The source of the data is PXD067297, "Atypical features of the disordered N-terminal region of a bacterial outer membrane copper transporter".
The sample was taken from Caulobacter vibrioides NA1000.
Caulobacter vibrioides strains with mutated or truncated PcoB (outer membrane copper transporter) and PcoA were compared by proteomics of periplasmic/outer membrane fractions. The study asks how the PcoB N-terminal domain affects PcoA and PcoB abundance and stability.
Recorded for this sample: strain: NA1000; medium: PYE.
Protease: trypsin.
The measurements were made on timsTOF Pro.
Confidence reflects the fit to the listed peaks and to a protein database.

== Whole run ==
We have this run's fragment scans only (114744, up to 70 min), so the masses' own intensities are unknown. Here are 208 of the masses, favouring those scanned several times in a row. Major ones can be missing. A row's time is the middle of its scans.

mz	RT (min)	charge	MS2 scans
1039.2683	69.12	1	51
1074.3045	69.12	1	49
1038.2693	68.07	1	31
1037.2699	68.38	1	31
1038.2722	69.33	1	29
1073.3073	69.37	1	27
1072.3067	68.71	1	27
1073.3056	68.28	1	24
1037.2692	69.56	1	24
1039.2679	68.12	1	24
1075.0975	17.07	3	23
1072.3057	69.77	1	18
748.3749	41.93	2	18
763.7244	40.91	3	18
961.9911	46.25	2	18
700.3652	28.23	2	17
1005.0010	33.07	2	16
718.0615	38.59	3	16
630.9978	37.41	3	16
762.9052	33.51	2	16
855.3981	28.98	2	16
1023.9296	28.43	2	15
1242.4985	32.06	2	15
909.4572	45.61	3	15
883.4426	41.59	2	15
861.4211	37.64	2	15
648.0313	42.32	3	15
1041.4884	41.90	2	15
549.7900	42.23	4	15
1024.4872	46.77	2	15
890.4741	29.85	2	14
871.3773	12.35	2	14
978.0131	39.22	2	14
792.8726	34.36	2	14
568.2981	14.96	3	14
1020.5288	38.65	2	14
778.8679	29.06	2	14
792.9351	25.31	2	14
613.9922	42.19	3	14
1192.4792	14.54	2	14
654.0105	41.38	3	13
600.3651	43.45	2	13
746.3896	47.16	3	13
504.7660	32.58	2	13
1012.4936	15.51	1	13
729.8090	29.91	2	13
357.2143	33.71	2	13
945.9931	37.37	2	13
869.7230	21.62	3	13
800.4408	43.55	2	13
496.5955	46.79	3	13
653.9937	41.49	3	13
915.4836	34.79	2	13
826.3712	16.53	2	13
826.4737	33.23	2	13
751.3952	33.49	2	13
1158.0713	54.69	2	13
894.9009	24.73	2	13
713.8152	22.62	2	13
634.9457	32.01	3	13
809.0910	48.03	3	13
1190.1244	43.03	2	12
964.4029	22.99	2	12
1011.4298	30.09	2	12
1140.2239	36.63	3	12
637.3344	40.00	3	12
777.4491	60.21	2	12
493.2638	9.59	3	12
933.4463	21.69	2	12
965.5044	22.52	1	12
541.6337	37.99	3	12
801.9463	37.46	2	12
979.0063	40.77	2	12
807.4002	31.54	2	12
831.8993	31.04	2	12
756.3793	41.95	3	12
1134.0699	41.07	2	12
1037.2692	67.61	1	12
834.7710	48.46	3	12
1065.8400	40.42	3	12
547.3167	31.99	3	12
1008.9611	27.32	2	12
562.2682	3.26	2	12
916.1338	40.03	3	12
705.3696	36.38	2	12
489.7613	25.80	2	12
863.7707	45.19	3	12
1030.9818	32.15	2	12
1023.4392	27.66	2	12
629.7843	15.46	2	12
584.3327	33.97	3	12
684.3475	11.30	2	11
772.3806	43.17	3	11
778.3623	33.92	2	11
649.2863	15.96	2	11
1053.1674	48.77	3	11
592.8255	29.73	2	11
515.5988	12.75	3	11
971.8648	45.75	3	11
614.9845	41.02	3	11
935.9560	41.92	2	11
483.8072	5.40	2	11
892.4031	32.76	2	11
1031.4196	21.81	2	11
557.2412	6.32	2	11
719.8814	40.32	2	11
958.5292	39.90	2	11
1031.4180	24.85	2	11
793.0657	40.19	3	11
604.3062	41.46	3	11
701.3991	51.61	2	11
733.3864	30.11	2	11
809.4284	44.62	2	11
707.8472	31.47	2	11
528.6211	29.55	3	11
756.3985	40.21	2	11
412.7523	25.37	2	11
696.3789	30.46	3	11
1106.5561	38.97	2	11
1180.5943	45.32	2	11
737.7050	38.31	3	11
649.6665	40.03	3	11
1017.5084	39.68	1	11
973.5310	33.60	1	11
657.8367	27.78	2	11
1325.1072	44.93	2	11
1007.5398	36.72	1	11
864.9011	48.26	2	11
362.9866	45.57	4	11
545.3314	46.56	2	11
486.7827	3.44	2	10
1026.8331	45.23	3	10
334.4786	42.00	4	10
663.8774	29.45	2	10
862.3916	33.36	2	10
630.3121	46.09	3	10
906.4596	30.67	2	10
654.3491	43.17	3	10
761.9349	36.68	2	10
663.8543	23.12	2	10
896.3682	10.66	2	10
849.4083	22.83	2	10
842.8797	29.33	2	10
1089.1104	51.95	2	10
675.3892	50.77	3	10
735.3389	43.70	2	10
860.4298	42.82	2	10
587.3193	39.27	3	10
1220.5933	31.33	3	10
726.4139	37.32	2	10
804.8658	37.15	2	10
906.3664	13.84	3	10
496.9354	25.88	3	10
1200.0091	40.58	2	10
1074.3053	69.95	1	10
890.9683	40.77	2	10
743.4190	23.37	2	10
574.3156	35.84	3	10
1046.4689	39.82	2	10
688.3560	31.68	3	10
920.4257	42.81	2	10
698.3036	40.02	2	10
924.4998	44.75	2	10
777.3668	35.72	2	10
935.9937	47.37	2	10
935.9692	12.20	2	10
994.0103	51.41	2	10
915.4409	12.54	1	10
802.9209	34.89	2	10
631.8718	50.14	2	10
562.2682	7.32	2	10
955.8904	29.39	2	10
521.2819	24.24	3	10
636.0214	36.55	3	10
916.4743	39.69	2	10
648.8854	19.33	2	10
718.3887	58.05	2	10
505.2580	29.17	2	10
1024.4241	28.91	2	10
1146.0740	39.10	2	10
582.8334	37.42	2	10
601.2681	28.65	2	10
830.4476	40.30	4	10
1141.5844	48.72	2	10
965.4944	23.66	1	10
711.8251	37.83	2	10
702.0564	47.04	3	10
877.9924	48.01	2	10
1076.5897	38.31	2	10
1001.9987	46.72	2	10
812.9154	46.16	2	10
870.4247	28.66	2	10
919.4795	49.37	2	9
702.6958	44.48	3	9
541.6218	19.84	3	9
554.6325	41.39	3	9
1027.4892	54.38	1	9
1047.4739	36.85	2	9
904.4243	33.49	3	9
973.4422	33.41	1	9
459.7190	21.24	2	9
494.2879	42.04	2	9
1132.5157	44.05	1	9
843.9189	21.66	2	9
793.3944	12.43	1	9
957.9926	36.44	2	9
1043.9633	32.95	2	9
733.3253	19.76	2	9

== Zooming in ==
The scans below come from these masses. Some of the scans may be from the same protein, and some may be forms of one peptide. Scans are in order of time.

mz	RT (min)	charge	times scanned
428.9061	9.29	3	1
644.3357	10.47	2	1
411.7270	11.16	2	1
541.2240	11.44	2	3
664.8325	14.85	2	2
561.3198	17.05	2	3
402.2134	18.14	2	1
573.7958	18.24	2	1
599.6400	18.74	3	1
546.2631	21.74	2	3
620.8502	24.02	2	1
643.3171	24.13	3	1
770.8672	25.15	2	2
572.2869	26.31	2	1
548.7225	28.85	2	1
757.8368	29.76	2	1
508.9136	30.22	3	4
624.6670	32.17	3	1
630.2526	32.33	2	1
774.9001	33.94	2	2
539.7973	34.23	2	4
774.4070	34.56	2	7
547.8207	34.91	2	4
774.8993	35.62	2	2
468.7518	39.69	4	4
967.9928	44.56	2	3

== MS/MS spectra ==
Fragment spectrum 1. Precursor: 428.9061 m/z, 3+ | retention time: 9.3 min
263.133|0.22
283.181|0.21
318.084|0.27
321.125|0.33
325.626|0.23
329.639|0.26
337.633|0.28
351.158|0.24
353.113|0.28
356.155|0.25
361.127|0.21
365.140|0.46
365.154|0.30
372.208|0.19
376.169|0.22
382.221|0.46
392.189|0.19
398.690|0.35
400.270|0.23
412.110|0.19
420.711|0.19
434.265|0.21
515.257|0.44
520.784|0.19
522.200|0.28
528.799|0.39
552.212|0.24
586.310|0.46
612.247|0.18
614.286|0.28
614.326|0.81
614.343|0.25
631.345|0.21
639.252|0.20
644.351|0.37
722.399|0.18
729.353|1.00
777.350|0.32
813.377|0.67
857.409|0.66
Likeliest peptide: LDETQAARKPR
Confidence: 0.90
Competing matches: nothing close
Protein: Probable glycine dehydrogenase (decarboxylating) subunit 2 (gcvPB, Q9A354)
Fragment ions:
* 400.27 = y_3
* 528.80 = y_9++
* 586.31 = y_10++
* 729.35 = b_7

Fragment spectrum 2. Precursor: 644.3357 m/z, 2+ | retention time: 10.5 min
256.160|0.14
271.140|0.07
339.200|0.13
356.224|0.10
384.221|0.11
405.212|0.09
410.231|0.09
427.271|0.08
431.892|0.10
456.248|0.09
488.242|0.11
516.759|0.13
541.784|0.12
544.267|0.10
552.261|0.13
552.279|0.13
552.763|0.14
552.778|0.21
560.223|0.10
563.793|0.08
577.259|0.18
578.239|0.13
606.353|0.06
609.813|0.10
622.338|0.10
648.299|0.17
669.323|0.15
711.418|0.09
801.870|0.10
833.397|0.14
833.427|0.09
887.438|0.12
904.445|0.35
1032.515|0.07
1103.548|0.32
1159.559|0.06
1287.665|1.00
Likeliest peptide: ALAGAAK[+57.0215]AGDTER
Confidence: 0.75
Competing matches: nothing close
Protein: Probable glycine dehydrogenase (decarboxylating) subunit 2 (gcvPB, Q9A354), if the peptide is right
Fragment ions:
* 271.14 = int(AGAA)
* 384.22 = b_5
* 405.21 = y_3
* 488.24 = y_9++
* 516.76 = y_10++
* 552.28 = y_11++
* 577.26 = y_5
* 648.30 = y_6
* 711.42 = b_8
* 887.44 = y_8-NH3
* 904.45 = y_8
* 1032.52 = y_10
* 1103.55 = y_11
* 1287.67 = parent

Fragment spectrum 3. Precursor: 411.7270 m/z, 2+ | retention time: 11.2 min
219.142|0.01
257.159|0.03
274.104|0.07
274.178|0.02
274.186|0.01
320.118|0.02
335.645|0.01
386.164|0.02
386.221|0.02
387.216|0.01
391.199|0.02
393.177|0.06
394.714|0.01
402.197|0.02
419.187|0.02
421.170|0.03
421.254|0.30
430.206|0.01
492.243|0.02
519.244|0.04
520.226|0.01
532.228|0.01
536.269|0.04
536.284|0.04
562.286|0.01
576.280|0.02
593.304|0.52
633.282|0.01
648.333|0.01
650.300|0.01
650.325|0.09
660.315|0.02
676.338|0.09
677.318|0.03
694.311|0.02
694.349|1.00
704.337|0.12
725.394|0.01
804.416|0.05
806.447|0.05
Likeliest peptide: KTGDFVR
Confidence: 0.99
Competing matches: nothing close
Protein: Phosphoribosylformylglycinamidine synthase subunit PurL (purL, Q9A5F0)
Fragment ions:
* 257.16 = y_2-NH3
* 274.10 = int(TGD)
* 274.19 = y_2
* 402.20 = b_4
* 421.17 = int(TGDF)
* 421.25 = y_3
* 536.28 = y_4
* 576.28 = y_5-NH3
* 593.30 = y_5
* 648.33 = b_6
* 676.34 = y_6-H2O
* 677.32 = y_6-NH3
* 694.35 = y_6

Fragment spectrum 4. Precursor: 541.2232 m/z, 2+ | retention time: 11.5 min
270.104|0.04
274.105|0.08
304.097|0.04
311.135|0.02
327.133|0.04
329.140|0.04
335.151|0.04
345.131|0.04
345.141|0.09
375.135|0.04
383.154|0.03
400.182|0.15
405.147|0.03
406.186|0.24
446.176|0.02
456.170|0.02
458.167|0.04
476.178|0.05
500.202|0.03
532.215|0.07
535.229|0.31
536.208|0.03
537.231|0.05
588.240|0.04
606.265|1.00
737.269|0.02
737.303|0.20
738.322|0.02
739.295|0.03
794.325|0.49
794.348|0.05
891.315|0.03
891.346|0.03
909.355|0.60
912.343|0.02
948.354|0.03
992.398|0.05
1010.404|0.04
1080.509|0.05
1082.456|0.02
Likeliest peptide: ATDGMAEAC[+57.0215]R
Confidence: 0.99
Competing matches: nothing close
Protein: Phosphoribosylformylglycinamidine synthase subunit PurL (purL, Q9A5F0)
Fragment ions:
* 270.10 = b_3-H2O
* 274.11 = int(TDG)
* 304.10 = int(DGM)
* 327.13 = b_4-H2O
* 335.15 = y_2
* 345.14 = b_4
* 375.14 = int(DGMA)
* 406.19 = y_3
* 446.18 = y_8-H2O++
* 458.17 = b_5-H2O
* 476.18 = b_5
* 532.22 = parent-H2O++
* 535.23 = y_4
* 606.27 = y_5
* 737.30 = y_6
* 794.33 = y_7
* 891.35 = y_8-H2O
* 909.36 = y_8
* 992.40 = y_9-H2O
* 1010.40 = y_9

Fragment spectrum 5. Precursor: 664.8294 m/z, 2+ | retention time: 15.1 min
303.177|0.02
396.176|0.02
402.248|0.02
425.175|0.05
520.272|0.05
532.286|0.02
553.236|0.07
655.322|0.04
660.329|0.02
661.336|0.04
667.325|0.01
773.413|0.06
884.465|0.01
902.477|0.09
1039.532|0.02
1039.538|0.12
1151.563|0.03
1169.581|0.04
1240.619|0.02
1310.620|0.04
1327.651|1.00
Likeliest peptide: none found
Some peaks fit a peptide that may have been co-isolated: SAEHQIEEVGAR [z=2] - y_3 303.18, y_4 402.25, b_4 425.18, b_5 553.24, y_6 660.33, y_7 773.41

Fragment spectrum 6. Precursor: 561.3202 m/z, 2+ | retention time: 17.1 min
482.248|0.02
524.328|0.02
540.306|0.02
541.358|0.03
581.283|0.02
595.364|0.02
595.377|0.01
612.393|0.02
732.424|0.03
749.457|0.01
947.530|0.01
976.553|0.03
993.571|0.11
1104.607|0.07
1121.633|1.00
Likeliest peptide: GAPFHAPLRR
Confidence: 0.99
Competing matches: nothing close
Protein: Probable glycine dehydrogenase (decarboxylating) subunit 2 (gcvPB, Q9A354)
Fragment ions:
* 524.33 = y_4-NH3
* 541.36 = y_4
* 581.28 = b_6
* 595.36 = y_5-NH3
* 612.39 = y_5
* 732.42 = y_6-NH3
* 749.46 = y_6
* 947.53 = b_9
* 976.55 = y_8-NH3
* 993.57 = y_8
* 1121.63 = parent

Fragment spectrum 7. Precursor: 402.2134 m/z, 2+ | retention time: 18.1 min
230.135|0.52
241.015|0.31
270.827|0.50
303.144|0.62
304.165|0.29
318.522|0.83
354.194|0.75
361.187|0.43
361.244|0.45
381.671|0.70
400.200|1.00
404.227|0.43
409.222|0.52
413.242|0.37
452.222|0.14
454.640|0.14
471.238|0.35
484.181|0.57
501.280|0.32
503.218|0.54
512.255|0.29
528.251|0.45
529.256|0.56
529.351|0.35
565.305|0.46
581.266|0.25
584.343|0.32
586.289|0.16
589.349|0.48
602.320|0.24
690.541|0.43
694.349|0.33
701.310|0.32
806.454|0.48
Likeliest peptide: FKGAPFH
Confidence: 0.95
Competing matches: nothing close
Protein: Probable glycine dehydrogenase (decarboxylating) subunit 2 (gcvPB, Q9A354)
Fragment ions:
* 303.14 = y_2
* 400.20 = y_3
* 404.23 = b_4
* 471.24 = y_4
* 501.28 = b_5
* 528.25 = y_5

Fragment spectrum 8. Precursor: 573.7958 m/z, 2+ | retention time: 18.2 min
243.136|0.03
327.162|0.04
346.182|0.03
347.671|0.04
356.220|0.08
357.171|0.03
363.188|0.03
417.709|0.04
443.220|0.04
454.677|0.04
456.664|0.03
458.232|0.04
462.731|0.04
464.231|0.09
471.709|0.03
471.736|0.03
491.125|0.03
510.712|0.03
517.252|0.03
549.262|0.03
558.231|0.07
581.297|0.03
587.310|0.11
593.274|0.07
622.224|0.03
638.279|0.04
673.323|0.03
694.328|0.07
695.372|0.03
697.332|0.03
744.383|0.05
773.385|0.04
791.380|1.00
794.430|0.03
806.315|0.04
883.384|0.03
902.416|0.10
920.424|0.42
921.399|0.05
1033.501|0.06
Likeliest peptide: LIEPTETESK
Confidence: 0.99
Competing matches: nothing close
Protein: Probable glycine dehydrogenase (decarboxylating) subunit 2 (gcvPB, Q9A354)
Fragment ions:
* 243.14 = int(IE)
* 347.67 = y_6++
* 356.22 = b_3
* 363.19 = y_3
* 464.23 = y_4
* 517.25 = y_9++
* 593.27 = y_5
* 694.33 = y_6
* 791.38 = y_7
* 902.42 = y_8-H2O
* 920.42 = y_8
* 1033.50 = y_9

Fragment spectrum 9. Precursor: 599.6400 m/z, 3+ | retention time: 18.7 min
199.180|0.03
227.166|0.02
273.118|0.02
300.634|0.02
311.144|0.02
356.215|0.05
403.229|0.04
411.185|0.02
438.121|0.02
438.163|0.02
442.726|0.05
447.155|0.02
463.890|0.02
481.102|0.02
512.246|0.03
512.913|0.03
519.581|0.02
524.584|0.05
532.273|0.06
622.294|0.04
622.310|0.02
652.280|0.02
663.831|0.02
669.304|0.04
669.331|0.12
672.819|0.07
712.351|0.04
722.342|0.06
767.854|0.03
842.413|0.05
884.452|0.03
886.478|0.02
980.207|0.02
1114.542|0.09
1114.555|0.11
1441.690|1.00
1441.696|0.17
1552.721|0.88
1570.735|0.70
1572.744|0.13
Compared with scan 8, this peptide measures about 650.32 Da heavier. The peaks in common include that scan's b_3. Shifted by that mass, divided by the ion's charge: scan 8's y_4 to 1114.56 (y_9 here), y_6++ to 672.82 (y_11++ here), y_7 to 1441.69 (y_12 here), y_8 to 1570.74 (y_13 here), y_9++ to 842.41 (y_14++ here).
Likeliest peptide: LIEPTETESKHELDR
Confidence: 0.99
Competing matches: nothing close
Protein: Probable glycine dehydrogenase (decarboxylating) subunit 2 (gcvPB, Q9A354)
Fragment ions:
* 199.18 = a_2
* 273.12 = y_2-NH3
* 356.22 = b_3
* 403.23 = y_3
* 442.73 = y_7++
* 532.27 = y_4
* 622.29 = y_10++
* 669.33 = y_5
* 672.82 = y_11++
* 712.35 = y_12-H2O++
* 842.41 = y_14++
* 884.45 = y_7
* 1114.56 = y_9
* 1441.69 = y_12
* 1552.72 = y_13-H2O
* 1570.74 = y_13

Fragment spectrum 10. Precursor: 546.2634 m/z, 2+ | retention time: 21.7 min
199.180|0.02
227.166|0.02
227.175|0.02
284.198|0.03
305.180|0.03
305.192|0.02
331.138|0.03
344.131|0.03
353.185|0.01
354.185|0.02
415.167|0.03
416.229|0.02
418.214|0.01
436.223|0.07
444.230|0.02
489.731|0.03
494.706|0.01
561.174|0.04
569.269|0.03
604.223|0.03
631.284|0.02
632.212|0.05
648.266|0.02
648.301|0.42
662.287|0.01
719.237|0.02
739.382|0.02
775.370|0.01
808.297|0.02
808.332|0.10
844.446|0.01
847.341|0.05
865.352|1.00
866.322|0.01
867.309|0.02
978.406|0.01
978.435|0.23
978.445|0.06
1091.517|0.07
Likeliest peptide: IIGC[+57.0215]PDMASK
Confidence: 0.99
Competing matches: nothing close
Protein: Phosphoribosylformylglycinamidine synthase subunit PurL (purL, Q9A5F0)
Fragment ions:
* 199.18 = a_2
* 227.18 = b_2
* 284.20 = b_3
* 305.18 = y_3
* 415.17 = int(PDMA)
* 418.21 = y_4-H2O
* 436.22 = y_4
* 444.23 = b_4
* 631.28 = y_6-NH3
* 648.30 = y_6
* 808.33 = y_7
* 847.34 = y_8-H2O
* 865.35 = y_8
* 978.44 = y_9
* 1091.52 = parent

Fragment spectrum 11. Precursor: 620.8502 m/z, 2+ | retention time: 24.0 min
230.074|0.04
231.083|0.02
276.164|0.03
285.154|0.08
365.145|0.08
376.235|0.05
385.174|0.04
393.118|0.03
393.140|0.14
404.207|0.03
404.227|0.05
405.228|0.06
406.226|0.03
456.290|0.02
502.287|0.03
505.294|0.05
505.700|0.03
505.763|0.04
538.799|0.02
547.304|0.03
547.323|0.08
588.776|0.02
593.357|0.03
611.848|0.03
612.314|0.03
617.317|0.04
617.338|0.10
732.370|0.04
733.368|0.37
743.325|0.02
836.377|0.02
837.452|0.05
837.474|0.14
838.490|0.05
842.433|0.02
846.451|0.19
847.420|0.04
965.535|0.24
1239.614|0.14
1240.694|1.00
Compared with scan 7, this peptide measures about 437.27 Da heavier. Shared peaks include scan 7's b_4. Shifted by that mass: scan 7's y_3 to 837.47 (y_7 here), y_5 to 965.54 (y_9 here).
Likeliest peptide: FKGAPFHAPLR
Confidence: 0.99
Competing matches: nothing close
Protein: Probable glycine dehydrogenase (decarboxylating) subunit 2 (gcvPB, Q9A354)
Fragment ions:
* 376.24 = a_4
* 404.23 = b_4
* 456.29 = y_4
* 538.80 = y_10-NH3++
* 547.32 = y_10++
* 593.36 = y_5
* 611.85 = parent-H2O++
* 837.47 = y_7
* 965.54 = y_9
* 1240.69 = parent

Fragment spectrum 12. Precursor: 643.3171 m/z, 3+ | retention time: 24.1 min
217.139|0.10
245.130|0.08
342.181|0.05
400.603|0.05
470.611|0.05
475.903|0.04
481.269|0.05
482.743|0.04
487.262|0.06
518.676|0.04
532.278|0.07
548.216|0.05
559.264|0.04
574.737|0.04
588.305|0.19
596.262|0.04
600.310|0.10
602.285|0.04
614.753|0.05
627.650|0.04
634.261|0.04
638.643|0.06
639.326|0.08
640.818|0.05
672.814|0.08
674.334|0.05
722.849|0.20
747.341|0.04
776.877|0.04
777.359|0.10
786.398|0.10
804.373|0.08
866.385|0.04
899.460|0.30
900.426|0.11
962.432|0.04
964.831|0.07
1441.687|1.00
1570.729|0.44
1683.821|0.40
Likeliest peptide: none found

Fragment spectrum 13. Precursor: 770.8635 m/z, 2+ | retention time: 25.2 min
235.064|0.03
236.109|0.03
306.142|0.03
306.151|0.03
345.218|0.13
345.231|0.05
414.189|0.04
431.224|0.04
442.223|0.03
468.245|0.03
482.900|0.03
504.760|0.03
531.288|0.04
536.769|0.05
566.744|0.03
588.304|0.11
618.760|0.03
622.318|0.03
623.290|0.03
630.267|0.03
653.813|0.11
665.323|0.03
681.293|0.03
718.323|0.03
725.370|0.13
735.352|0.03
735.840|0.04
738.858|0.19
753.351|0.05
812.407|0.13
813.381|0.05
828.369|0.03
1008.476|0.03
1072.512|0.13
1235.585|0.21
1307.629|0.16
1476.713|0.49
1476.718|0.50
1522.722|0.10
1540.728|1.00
Likeliest peptide: AYAYM[+15.9949]LSHGADGLR
Confidence: 0.99
Competing matches: nothing close
Protein: Probable glycine dehydrogenase (decarboxylating) subunit 2 (gcvPB, Q9A354)
Fragment ions:
* 306.14 = b_3
* 345.23 = y_3
* 531.29 = y_5
* 536.77 = y_10++
* 588.30 = y_6
* 653.81 = y_12++
* 725.37 = y_7
* 735.35 = y_13++
* 812.41 = y_8
* 1072.51 = y_10
* 1235.59 = y_11
* 1540.73 = parent

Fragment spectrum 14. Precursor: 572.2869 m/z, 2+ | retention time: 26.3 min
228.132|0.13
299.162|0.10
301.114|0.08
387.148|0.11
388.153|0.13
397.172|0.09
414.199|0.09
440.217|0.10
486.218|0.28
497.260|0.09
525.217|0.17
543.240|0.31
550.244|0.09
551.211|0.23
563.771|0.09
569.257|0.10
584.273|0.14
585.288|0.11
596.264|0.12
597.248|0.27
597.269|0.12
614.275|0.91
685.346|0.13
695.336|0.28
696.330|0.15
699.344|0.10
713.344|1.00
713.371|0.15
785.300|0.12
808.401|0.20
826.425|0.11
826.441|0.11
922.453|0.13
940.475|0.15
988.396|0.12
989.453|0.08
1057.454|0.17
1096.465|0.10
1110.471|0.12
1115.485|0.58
Likeliest peptide: QVAEDAVLNAN
Confidence: 0.99
Competing matches: nothing close
Protein: Probable glycine dehydrogenase (decarboxylating) subunit 2 (gcvPB, Q9A354)
Fragment ions:
* 228.13 = b_2
* 301.11 = y_3-NH3
* 387.15 = int(AEDA)
* 414.20 = y_4-NH3
* 543.24 = b_5
* 563.77 = parent-NH3++
* 596.26 = b_6-H2O
* 597.25 = b_6-NH3
* 614.28 = b_6
* 685.35 = a_7
* 695.34 = b_7-H2O
* 713.34 = b_7
* 826.43 = b_8
* 922.45 = b_9-H2O
* 940.48 = b_9

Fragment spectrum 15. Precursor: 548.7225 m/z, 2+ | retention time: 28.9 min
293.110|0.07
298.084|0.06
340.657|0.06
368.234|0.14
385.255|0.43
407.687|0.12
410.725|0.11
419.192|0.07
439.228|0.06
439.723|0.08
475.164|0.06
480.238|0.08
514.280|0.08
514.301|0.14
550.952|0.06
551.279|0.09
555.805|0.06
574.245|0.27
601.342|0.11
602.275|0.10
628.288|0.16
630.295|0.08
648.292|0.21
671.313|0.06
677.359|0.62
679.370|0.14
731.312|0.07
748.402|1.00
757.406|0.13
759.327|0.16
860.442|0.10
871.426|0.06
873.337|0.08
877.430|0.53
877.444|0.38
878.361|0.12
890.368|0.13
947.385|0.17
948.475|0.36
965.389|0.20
Likeliest peptide: MSAFHGQMGM
Confidence: 0.99
Competing matches: nothing close
Protein: Probable glycine dehydrogenase (decarboxylating) subunit 2 (gcvPB, Q9A354)
Fragment ions:
* 574.25 = b_5
* 759.33 = b_7
* 873.34 = b_8-NH3
* 878.36 = y_8
* 890.37 = b_8
* 947.39 = b_9
* 965.39 = y_9

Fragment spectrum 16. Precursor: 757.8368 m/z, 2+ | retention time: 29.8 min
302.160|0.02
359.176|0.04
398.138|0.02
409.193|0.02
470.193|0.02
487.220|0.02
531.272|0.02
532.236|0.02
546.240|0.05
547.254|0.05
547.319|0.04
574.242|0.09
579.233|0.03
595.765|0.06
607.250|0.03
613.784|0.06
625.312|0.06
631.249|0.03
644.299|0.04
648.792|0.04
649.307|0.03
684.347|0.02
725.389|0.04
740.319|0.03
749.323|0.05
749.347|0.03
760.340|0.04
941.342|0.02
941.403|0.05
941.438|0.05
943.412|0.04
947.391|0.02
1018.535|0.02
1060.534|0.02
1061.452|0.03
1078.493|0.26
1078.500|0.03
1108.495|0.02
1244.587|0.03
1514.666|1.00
Likeliest peptide: MSAFHGQMGMYVR
Confidence: 0.90
Competing matches: nothing close
Protein: Probable glycine dehydrogenase (decarboxylating) subunit 2 (gcvPB, Q9A354)
Fragment ions:
* 574.24 = b_5
* 625.31 = y_5
* 648.79 = y_11++
* 749.32 = parent-NH3++
* 941.44 = y_8
* 947.39 = b_9
* 1061.45 = y_9-NH3
* 1078.49 = y_9
* 1514.67 = parent

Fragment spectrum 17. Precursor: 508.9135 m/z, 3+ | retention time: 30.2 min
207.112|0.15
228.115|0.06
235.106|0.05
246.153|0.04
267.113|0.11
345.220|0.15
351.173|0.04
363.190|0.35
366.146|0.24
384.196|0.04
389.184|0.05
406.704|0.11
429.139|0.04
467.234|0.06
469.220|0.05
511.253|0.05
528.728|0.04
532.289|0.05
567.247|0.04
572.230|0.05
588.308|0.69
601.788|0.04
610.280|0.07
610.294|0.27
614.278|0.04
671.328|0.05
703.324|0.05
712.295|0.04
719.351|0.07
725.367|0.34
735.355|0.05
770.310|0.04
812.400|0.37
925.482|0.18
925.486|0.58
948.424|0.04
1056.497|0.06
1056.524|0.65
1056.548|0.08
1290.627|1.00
Relative to scan 13, this peptide measures about 15.99 Da lighter. Recurring here: that scan's y_6, y_7 and y_8. Shifted by that mass: that scan's y_10 to 1056.52.
Likeliest peptide: AYAYMLSHGADGLR
Confidence: 0.99
Competing matches: nothing close
Protein: Probable glycine dehydrogenase (decarboxylating) subunit 2 (gcvPB, Q9A354)
Fragment ions:
* 207.11 = a_2
* 235.11 = b_2
* 345.22 = y_3
* 363.19 = y_7++
* 366.15 = int(AYM)
* 406.70 = y_8++
* 469.22 = b_8++
* 588.31 = y_6
* 601.79 = y_11-NH3++
* 610.29 = y_11++
* 725.37 = y_7
* 812.40 = y_8
* 925.49 = y_9
* 1056.52 = y_10
* 1290.63 = y_12

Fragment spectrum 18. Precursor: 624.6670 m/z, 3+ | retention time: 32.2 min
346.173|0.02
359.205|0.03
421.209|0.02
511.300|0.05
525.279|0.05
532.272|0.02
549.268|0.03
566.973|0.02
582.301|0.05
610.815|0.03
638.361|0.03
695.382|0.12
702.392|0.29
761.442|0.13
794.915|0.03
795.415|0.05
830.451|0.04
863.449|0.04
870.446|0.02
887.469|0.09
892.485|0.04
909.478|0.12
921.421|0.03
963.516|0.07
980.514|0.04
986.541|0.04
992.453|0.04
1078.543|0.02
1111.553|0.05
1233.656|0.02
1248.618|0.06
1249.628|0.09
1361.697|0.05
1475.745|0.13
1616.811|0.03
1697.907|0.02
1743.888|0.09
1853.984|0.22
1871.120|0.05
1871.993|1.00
Likeliest peptide: VRPGDLGVDAMHINLHK
Confidence: 0.99
Competing matches: nothing close
Protein: Probable glycine dehydrogenase (decarboxylating) subunit 2 (gcvPB, Q9A354)
Fragment ions:
* 511.30 = y_4
* 525.28 = b_5
* 638.36 = b_6
* 695.38 = b_7
* 761.44 = y_6
* 794.92 = b_15++
* 795.42 = b_15++ iso1
* 863.45 = b_16++
* 892.49 = y_7
* 909.48 = b_9
* 963.52 = y_8
* 980.51 = b_10
* 1078.54 = y_9
* 1111.55 = b_11
* 1248.62 = b_12
* 1361.70 = b_13
* 1475.75 = b_14
* 1616.81 = y_15
* 1871.99 = parent

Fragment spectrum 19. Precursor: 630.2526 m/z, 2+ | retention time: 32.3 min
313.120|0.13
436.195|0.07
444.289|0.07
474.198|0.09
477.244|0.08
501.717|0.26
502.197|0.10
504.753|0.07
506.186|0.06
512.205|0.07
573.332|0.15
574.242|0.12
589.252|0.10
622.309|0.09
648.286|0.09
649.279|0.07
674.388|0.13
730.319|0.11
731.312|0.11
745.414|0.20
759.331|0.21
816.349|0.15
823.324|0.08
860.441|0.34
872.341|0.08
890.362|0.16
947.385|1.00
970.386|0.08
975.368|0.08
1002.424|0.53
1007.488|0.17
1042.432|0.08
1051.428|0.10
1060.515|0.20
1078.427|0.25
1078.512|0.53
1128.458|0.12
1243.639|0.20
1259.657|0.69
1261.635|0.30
Compared with scan 15, this peptide measures about 163.06 Da heavier. Shared peaks include that scan's b_5, b_7, b_8 and b_9. Shifted by that mass: that scan's y_9 to 1128.46 (y_10 here).
Likeliest peptide: MSAFHGQMGMY
Confidence: 0.99
Competing matches: nothing close
Protein: Probable glycine dehydrogenase (decarboxylating) subunit 2 (gcvPB, Q9A354)
Fragment ions:
* 313.12 = y_2
* 474.20 = b_9++
* 574.24 = b_5
* 759.33 = b_7
* 823.32 = y_7
* 872.34 = b_8-H2O
* 890.36 = b_8
* 947.39 = b_9
* 970.39 = y_8
* 1078.43 = b_10
* 1128.46 = y_10

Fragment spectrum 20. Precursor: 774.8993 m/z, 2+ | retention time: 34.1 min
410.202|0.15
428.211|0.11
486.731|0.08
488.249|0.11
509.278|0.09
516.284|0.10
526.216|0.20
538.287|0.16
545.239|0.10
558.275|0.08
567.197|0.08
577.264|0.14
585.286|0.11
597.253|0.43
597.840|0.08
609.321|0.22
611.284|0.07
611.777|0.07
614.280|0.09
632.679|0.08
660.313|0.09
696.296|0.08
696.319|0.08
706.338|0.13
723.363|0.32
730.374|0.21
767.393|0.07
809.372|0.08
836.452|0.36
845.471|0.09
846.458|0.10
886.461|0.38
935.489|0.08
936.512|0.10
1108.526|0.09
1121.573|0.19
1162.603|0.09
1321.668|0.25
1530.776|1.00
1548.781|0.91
Likeliest peptide: QVAEDAVLNAN[+0.9840]YIK
Confidence: 0.95
Competing matches: nothing close
Protein: Probable glycine dehydrogenase (decarboxylating) subunit 2 (gcvPB, Q9A354)
Fragment ions:
* 410.20 = b_4-H2O
* 428.21 = b_4
* 526.22 = b_5-NH3
* 538.29 = y_4
* 597.25 = b_6-NH3
* 609.32 = y_5
* 614.28 = b_6
* 696.32 = b_7-NH3
* 706.34 = y_6-NH3
* 723.36 = y_6
* 836.45 = y_7
* 1108.53 = b_11-H2O
* 1121.57 = y_10
* 1321.67 = y_12
* 1548.78 = parent

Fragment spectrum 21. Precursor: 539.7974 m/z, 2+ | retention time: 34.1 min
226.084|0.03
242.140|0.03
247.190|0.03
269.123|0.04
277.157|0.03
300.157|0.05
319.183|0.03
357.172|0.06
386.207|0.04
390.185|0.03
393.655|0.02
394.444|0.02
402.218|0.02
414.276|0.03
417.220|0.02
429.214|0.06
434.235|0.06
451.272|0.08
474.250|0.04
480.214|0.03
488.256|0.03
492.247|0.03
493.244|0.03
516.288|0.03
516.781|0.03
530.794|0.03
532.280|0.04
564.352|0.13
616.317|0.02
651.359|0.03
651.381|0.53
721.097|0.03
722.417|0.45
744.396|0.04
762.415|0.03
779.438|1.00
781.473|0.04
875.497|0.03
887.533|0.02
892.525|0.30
Likeliest peptide: GELGASIYLR
Confidence: 0.99
Competing matches: nothing close
Protein: Phosphoribosylformylglycinamidine synthase subunit PurL (purL, Q9A5F0)
Fragment ions:
* 300.16 = b_3
* 357.17 = b_4
* 434.24 = y_3-NH3
* 451.27 = y_3
* 530.79 = parent-H2O++
* 564.35 = y_4
* 651.38 = y_5
* 722.42 = y_6
* 762.42 = y_7-NH3
* 779.44 = y_7
* 875.50 = y_8-NH3
* 892.53 = y_8

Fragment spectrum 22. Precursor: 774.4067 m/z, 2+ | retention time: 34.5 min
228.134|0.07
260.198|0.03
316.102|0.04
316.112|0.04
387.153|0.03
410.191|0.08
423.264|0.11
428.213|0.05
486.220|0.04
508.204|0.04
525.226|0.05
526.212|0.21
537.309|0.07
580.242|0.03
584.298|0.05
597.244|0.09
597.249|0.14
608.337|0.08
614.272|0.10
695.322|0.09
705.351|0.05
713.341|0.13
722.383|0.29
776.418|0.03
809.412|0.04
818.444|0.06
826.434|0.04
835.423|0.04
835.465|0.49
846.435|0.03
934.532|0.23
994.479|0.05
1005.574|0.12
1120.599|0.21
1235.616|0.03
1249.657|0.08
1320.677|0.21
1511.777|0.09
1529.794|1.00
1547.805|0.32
Compared with scan 20, the neutral mass is about 0.99 Da lighter. Shared peaks include that scan's b_4 and b_6. Moved by the same mass: that scan's y_4 to 537.31, y_5 to 608.34, y_6 to 722.38, y_7 to 835.47, y_10 to 1120.60.
Likeliest peptide: QVAEDAVLNANYIK
Confidence: 0.99
Competing matches: nothing close
Protein: Probable glycine dehydrogenase (decarboxylating) subunit 2 (gcvPB, Q9A354)
Fragment ions:
* 228.13 = b_2
* 260.20 = y_2
* 316.11 = int(AED)
* 387.15 = int(AEDA)
* 423.26 = y_3
* 428.21 = b_4
* 525.23 = b_5-H2O
* 526.21 = b_5-NH3
* 537.31 = y_4
* 597.25 = b_6-NH3
* 608.34 = y_5
* 614.27 = b_6
* 705.35 = y_6-NH3
* 713.34 = b_7
* 722.38 = y_6
* 809.41 = b_8-NH3
* 818.44 = y_7-NH3
* 826.43 = b_8
* 835.47 = y_7
* 934.53 = y_8
* 994.48 = b_10-NH3
* 1005.57 = y_9
* 1120.60 = y_10
* 1249.66 = y_11
* 1320.68 = y_12
* 1547.81 = parent

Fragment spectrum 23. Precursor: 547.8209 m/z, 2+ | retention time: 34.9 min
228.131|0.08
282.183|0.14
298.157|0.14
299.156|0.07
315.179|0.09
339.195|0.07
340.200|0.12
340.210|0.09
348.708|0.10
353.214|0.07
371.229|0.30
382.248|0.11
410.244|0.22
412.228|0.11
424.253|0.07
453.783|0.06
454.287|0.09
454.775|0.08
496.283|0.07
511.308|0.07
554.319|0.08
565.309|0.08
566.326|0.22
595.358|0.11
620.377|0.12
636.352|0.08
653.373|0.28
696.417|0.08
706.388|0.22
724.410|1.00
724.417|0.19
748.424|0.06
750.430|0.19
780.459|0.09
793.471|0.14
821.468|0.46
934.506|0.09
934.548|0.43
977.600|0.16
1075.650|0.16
Likeliest peptide: WKPVAAAPLAA
Confidence: 0.99
Competing matches: nothing close
Protein: Probable glycine dehydrogenase (decarboxylating) subunit 2 (gcvPB, Q9A354)
Fragment ions:
* 298.16 = b_2-NH3
* 315.18 = b_2
* 353.21 = y_4-H2O
* 371.23 = y_4
* 412.23 = b_3
* 454.78 = y_10++
* 511.31 = b_4
* 565.31 = b_5-NH3
* 636.35 = b_6-NH3
* 653.37 = b_6
* 696.42 = a_7
* 724.42 = b_7
* 780.46 = y_9
* 793.47 = a_8
* 821.47 = b_8
* 934.55 = b_9

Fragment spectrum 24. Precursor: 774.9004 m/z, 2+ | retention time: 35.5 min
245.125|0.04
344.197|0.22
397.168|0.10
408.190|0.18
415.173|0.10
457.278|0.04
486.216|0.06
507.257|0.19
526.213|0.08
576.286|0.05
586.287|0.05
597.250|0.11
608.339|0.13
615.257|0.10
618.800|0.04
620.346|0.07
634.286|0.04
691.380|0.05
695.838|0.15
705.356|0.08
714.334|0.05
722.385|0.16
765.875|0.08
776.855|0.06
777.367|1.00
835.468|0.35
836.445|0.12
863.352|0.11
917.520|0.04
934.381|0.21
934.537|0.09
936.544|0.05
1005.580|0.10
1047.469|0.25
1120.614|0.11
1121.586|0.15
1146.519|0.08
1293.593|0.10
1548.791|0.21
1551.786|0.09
Relative to scan 22, the neutral mass is about 0.99 Da heavier. The peaks in common include that scan's y_5, y_6, y_7, y_8, y_9 and y_10. Moved by the same mass: that scan's b_6 to 615.26, b_7 to 714.33.
Likeliest peptide: Q[+0.9840]VAEDAVLNANYIK
Confidence: 0.90
Competing matches: nothing close
Protein: Probable glycine dehydrogenase (decarboxylating) subunit 2 (gcvPB, Q9A354)
Fragment ions:
* 526.21 = b_5-H2O
* 597.25 = b_6-H2O
* 608.34 = y_5
* 615.26 = b_6
* 705.36 = y_6-NH3
* 714.33 = b_7
* 722.39 = y_6
* 835.47 = y_7
* 917.52 = y_8-NH3
* 934.54 = y_8
* 1005.58 = y_9
* 1120.61 = y_10
* 1548.79 = parent

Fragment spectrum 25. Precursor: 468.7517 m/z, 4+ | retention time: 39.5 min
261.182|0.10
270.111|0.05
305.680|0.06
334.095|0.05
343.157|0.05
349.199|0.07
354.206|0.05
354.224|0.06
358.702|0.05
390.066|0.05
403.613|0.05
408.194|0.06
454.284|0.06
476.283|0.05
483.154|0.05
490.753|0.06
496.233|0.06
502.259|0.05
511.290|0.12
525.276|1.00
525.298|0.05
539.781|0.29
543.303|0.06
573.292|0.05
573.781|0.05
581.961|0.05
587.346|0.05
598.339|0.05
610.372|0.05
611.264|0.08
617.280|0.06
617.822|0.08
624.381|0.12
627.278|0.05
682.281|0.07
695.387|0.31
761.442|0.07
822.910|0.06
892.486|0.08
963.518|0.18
Same neutral mass as scan 18, in a different charge state, but 7 min later. Shared peaks include scan 18's b_5, b_7, y_4, y_6, y_7 and y_8.
Likeliest peptide: VRPGDLGVDAMHINLHK
Confidence: 0.99
Competing matches: nothing close
Protein: Probable glycine dehydrogenase (decarboxylating) subunit 2 (gcvPB, Q9A354)
Fragment ions:
* 490.75 = b_10++
* 496.23 = int(MHIN)
* 511.29 = y_4
* 525.28 = b_5
* 539.78 = y_9++
* 617.82 = y_11++
* 624.38 = y_5
* 695.39 = b_7
* 761.44 = y_6
* 892.49 = y_7
* 963.52 = y_8

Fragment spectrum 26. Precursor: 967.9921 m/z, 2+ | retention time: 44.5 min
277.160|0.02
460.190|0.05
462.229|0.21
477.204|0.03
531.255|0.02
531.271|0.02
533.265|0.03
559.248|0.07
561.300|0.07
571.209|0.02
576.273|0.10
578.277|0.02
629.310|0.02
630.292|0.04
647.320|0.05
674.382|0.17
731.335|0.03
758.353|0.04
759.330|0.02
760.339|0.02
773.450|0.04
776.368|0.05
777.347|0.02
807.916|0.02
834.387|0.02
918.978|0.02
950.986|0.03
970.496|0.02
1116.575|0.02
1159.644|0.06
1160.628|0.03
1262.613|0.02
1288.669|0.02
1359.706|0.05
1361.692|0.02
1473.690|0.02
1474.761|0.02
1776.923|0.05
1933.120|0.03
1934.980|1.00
Likeliest peptide: TGFGNVAEGDTLVLVGETR
Confidence: 0.99
Competing matches: nothing close
Protein: Phosphoribosylformylglycinamidine synthase subunit PurL (purL, Q9A5F0)
Fragment ions:
* 460.19 = b_5-NH3
* 462.23 = y_4
* 477.20 = b_5
* 559.25 = b_6-NH3
* 561.30 = y_5
* 576.27 = b_6
* 629.31 = b_7-H2O
* 630.29 = b_7-NH3
* 647.32 = b_7
* 674.38 = y_6
* 758.35 = b_8-H2O
* 759.33 = b_8-NH3
* 773.45 = y_7
* 776.37 = b_8
* 1159.64 = y_11
* 1288.67 = y_12
* 1359.71 = y_13
* 1776.92 = y_17
* 1934.98 = parent

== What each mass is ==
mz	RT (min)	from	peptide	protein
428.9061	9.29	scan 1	LDETQAARKPR	gcvPB
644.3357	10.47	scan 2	ALAGAAK[+57.0215]AGDTER (uncertain)	gcvPB, if the peptide is right
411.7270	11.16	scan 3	KTGDFVR	purL
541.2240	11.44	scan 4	ATDGMAEAC[+57.0215]R	purL
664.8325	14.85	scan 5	unlabelled	-
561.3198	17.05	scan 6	GAPFHAPLRR	gcvPB
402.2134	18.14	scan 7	FKGAPFH	gcvPB
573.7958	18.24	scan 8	LIEPTETESK	gcvPB
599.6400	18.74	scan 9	LIEPTETESKHELDR	gcvPB
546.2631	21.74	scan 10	IIGC[+57.0215]PDMASK	purL
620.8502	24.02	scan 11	FKGAPFHAPLR	gcvPB
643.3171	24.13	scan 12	unlabelled	-
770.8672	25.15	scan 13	AYAYM[+15.9949]LSHGADGLR	gcvPB
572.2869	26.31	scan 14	QVAEDAVLNAN	gcvPB
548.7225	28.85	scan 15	MSAFHGQMGM	gcvPB
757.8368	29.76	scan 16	MSAFHGQMGMYVR	gcvPB
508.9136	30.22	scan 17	AYAYMLSHGADGLR	gcvPB
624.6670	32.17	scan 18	VRPGDLGVDAMHINLHK	gcvPB
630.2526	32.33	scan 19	MSAFHGQMGMY	gcvPB
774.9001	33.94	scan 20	QVAEDAVLNAN[+0.9840]YIK	gcvPB
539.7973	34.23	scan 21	GELGASIYLR	purL
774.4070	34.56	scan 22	QVAEDAVLNANYIK	gcvPB
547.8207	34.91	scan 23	WKPVAAAPLAA	gcvPB
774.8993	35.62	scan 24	Q[+0.9840]VAEDAVLNANYIK	gcvPB
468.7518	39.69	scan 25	VRPGDLGVDAMHINLHK	gcvPB
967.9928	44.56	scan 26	TGFGNVAEGDTLVLVGETR	purL

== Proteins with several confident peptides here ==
- Scans 1, 6, 7, 8, 9, 11, 13, 14, 15, 16, 17, 18, 19, 20, 22, 23, 24 and 25: 14 peptides of Probable glycine dehydrogenase (decarboxylating) subunit 2 (gcvPB, Q9A354). These scans cover residues 280-296, 352-392, 454-468, 488-510 and 513-523 of its 524 residues. Scan 2 may belong here too.
- Scans 3, 4, 10, 21 and 26: 5 peptides of Phosphoribosylformylglycinamidine synthase subunit PurL (purL, Q9A5F0). These scans cover residues 410-419, 517-526, 567-595 and 615-621 of its 739 residues.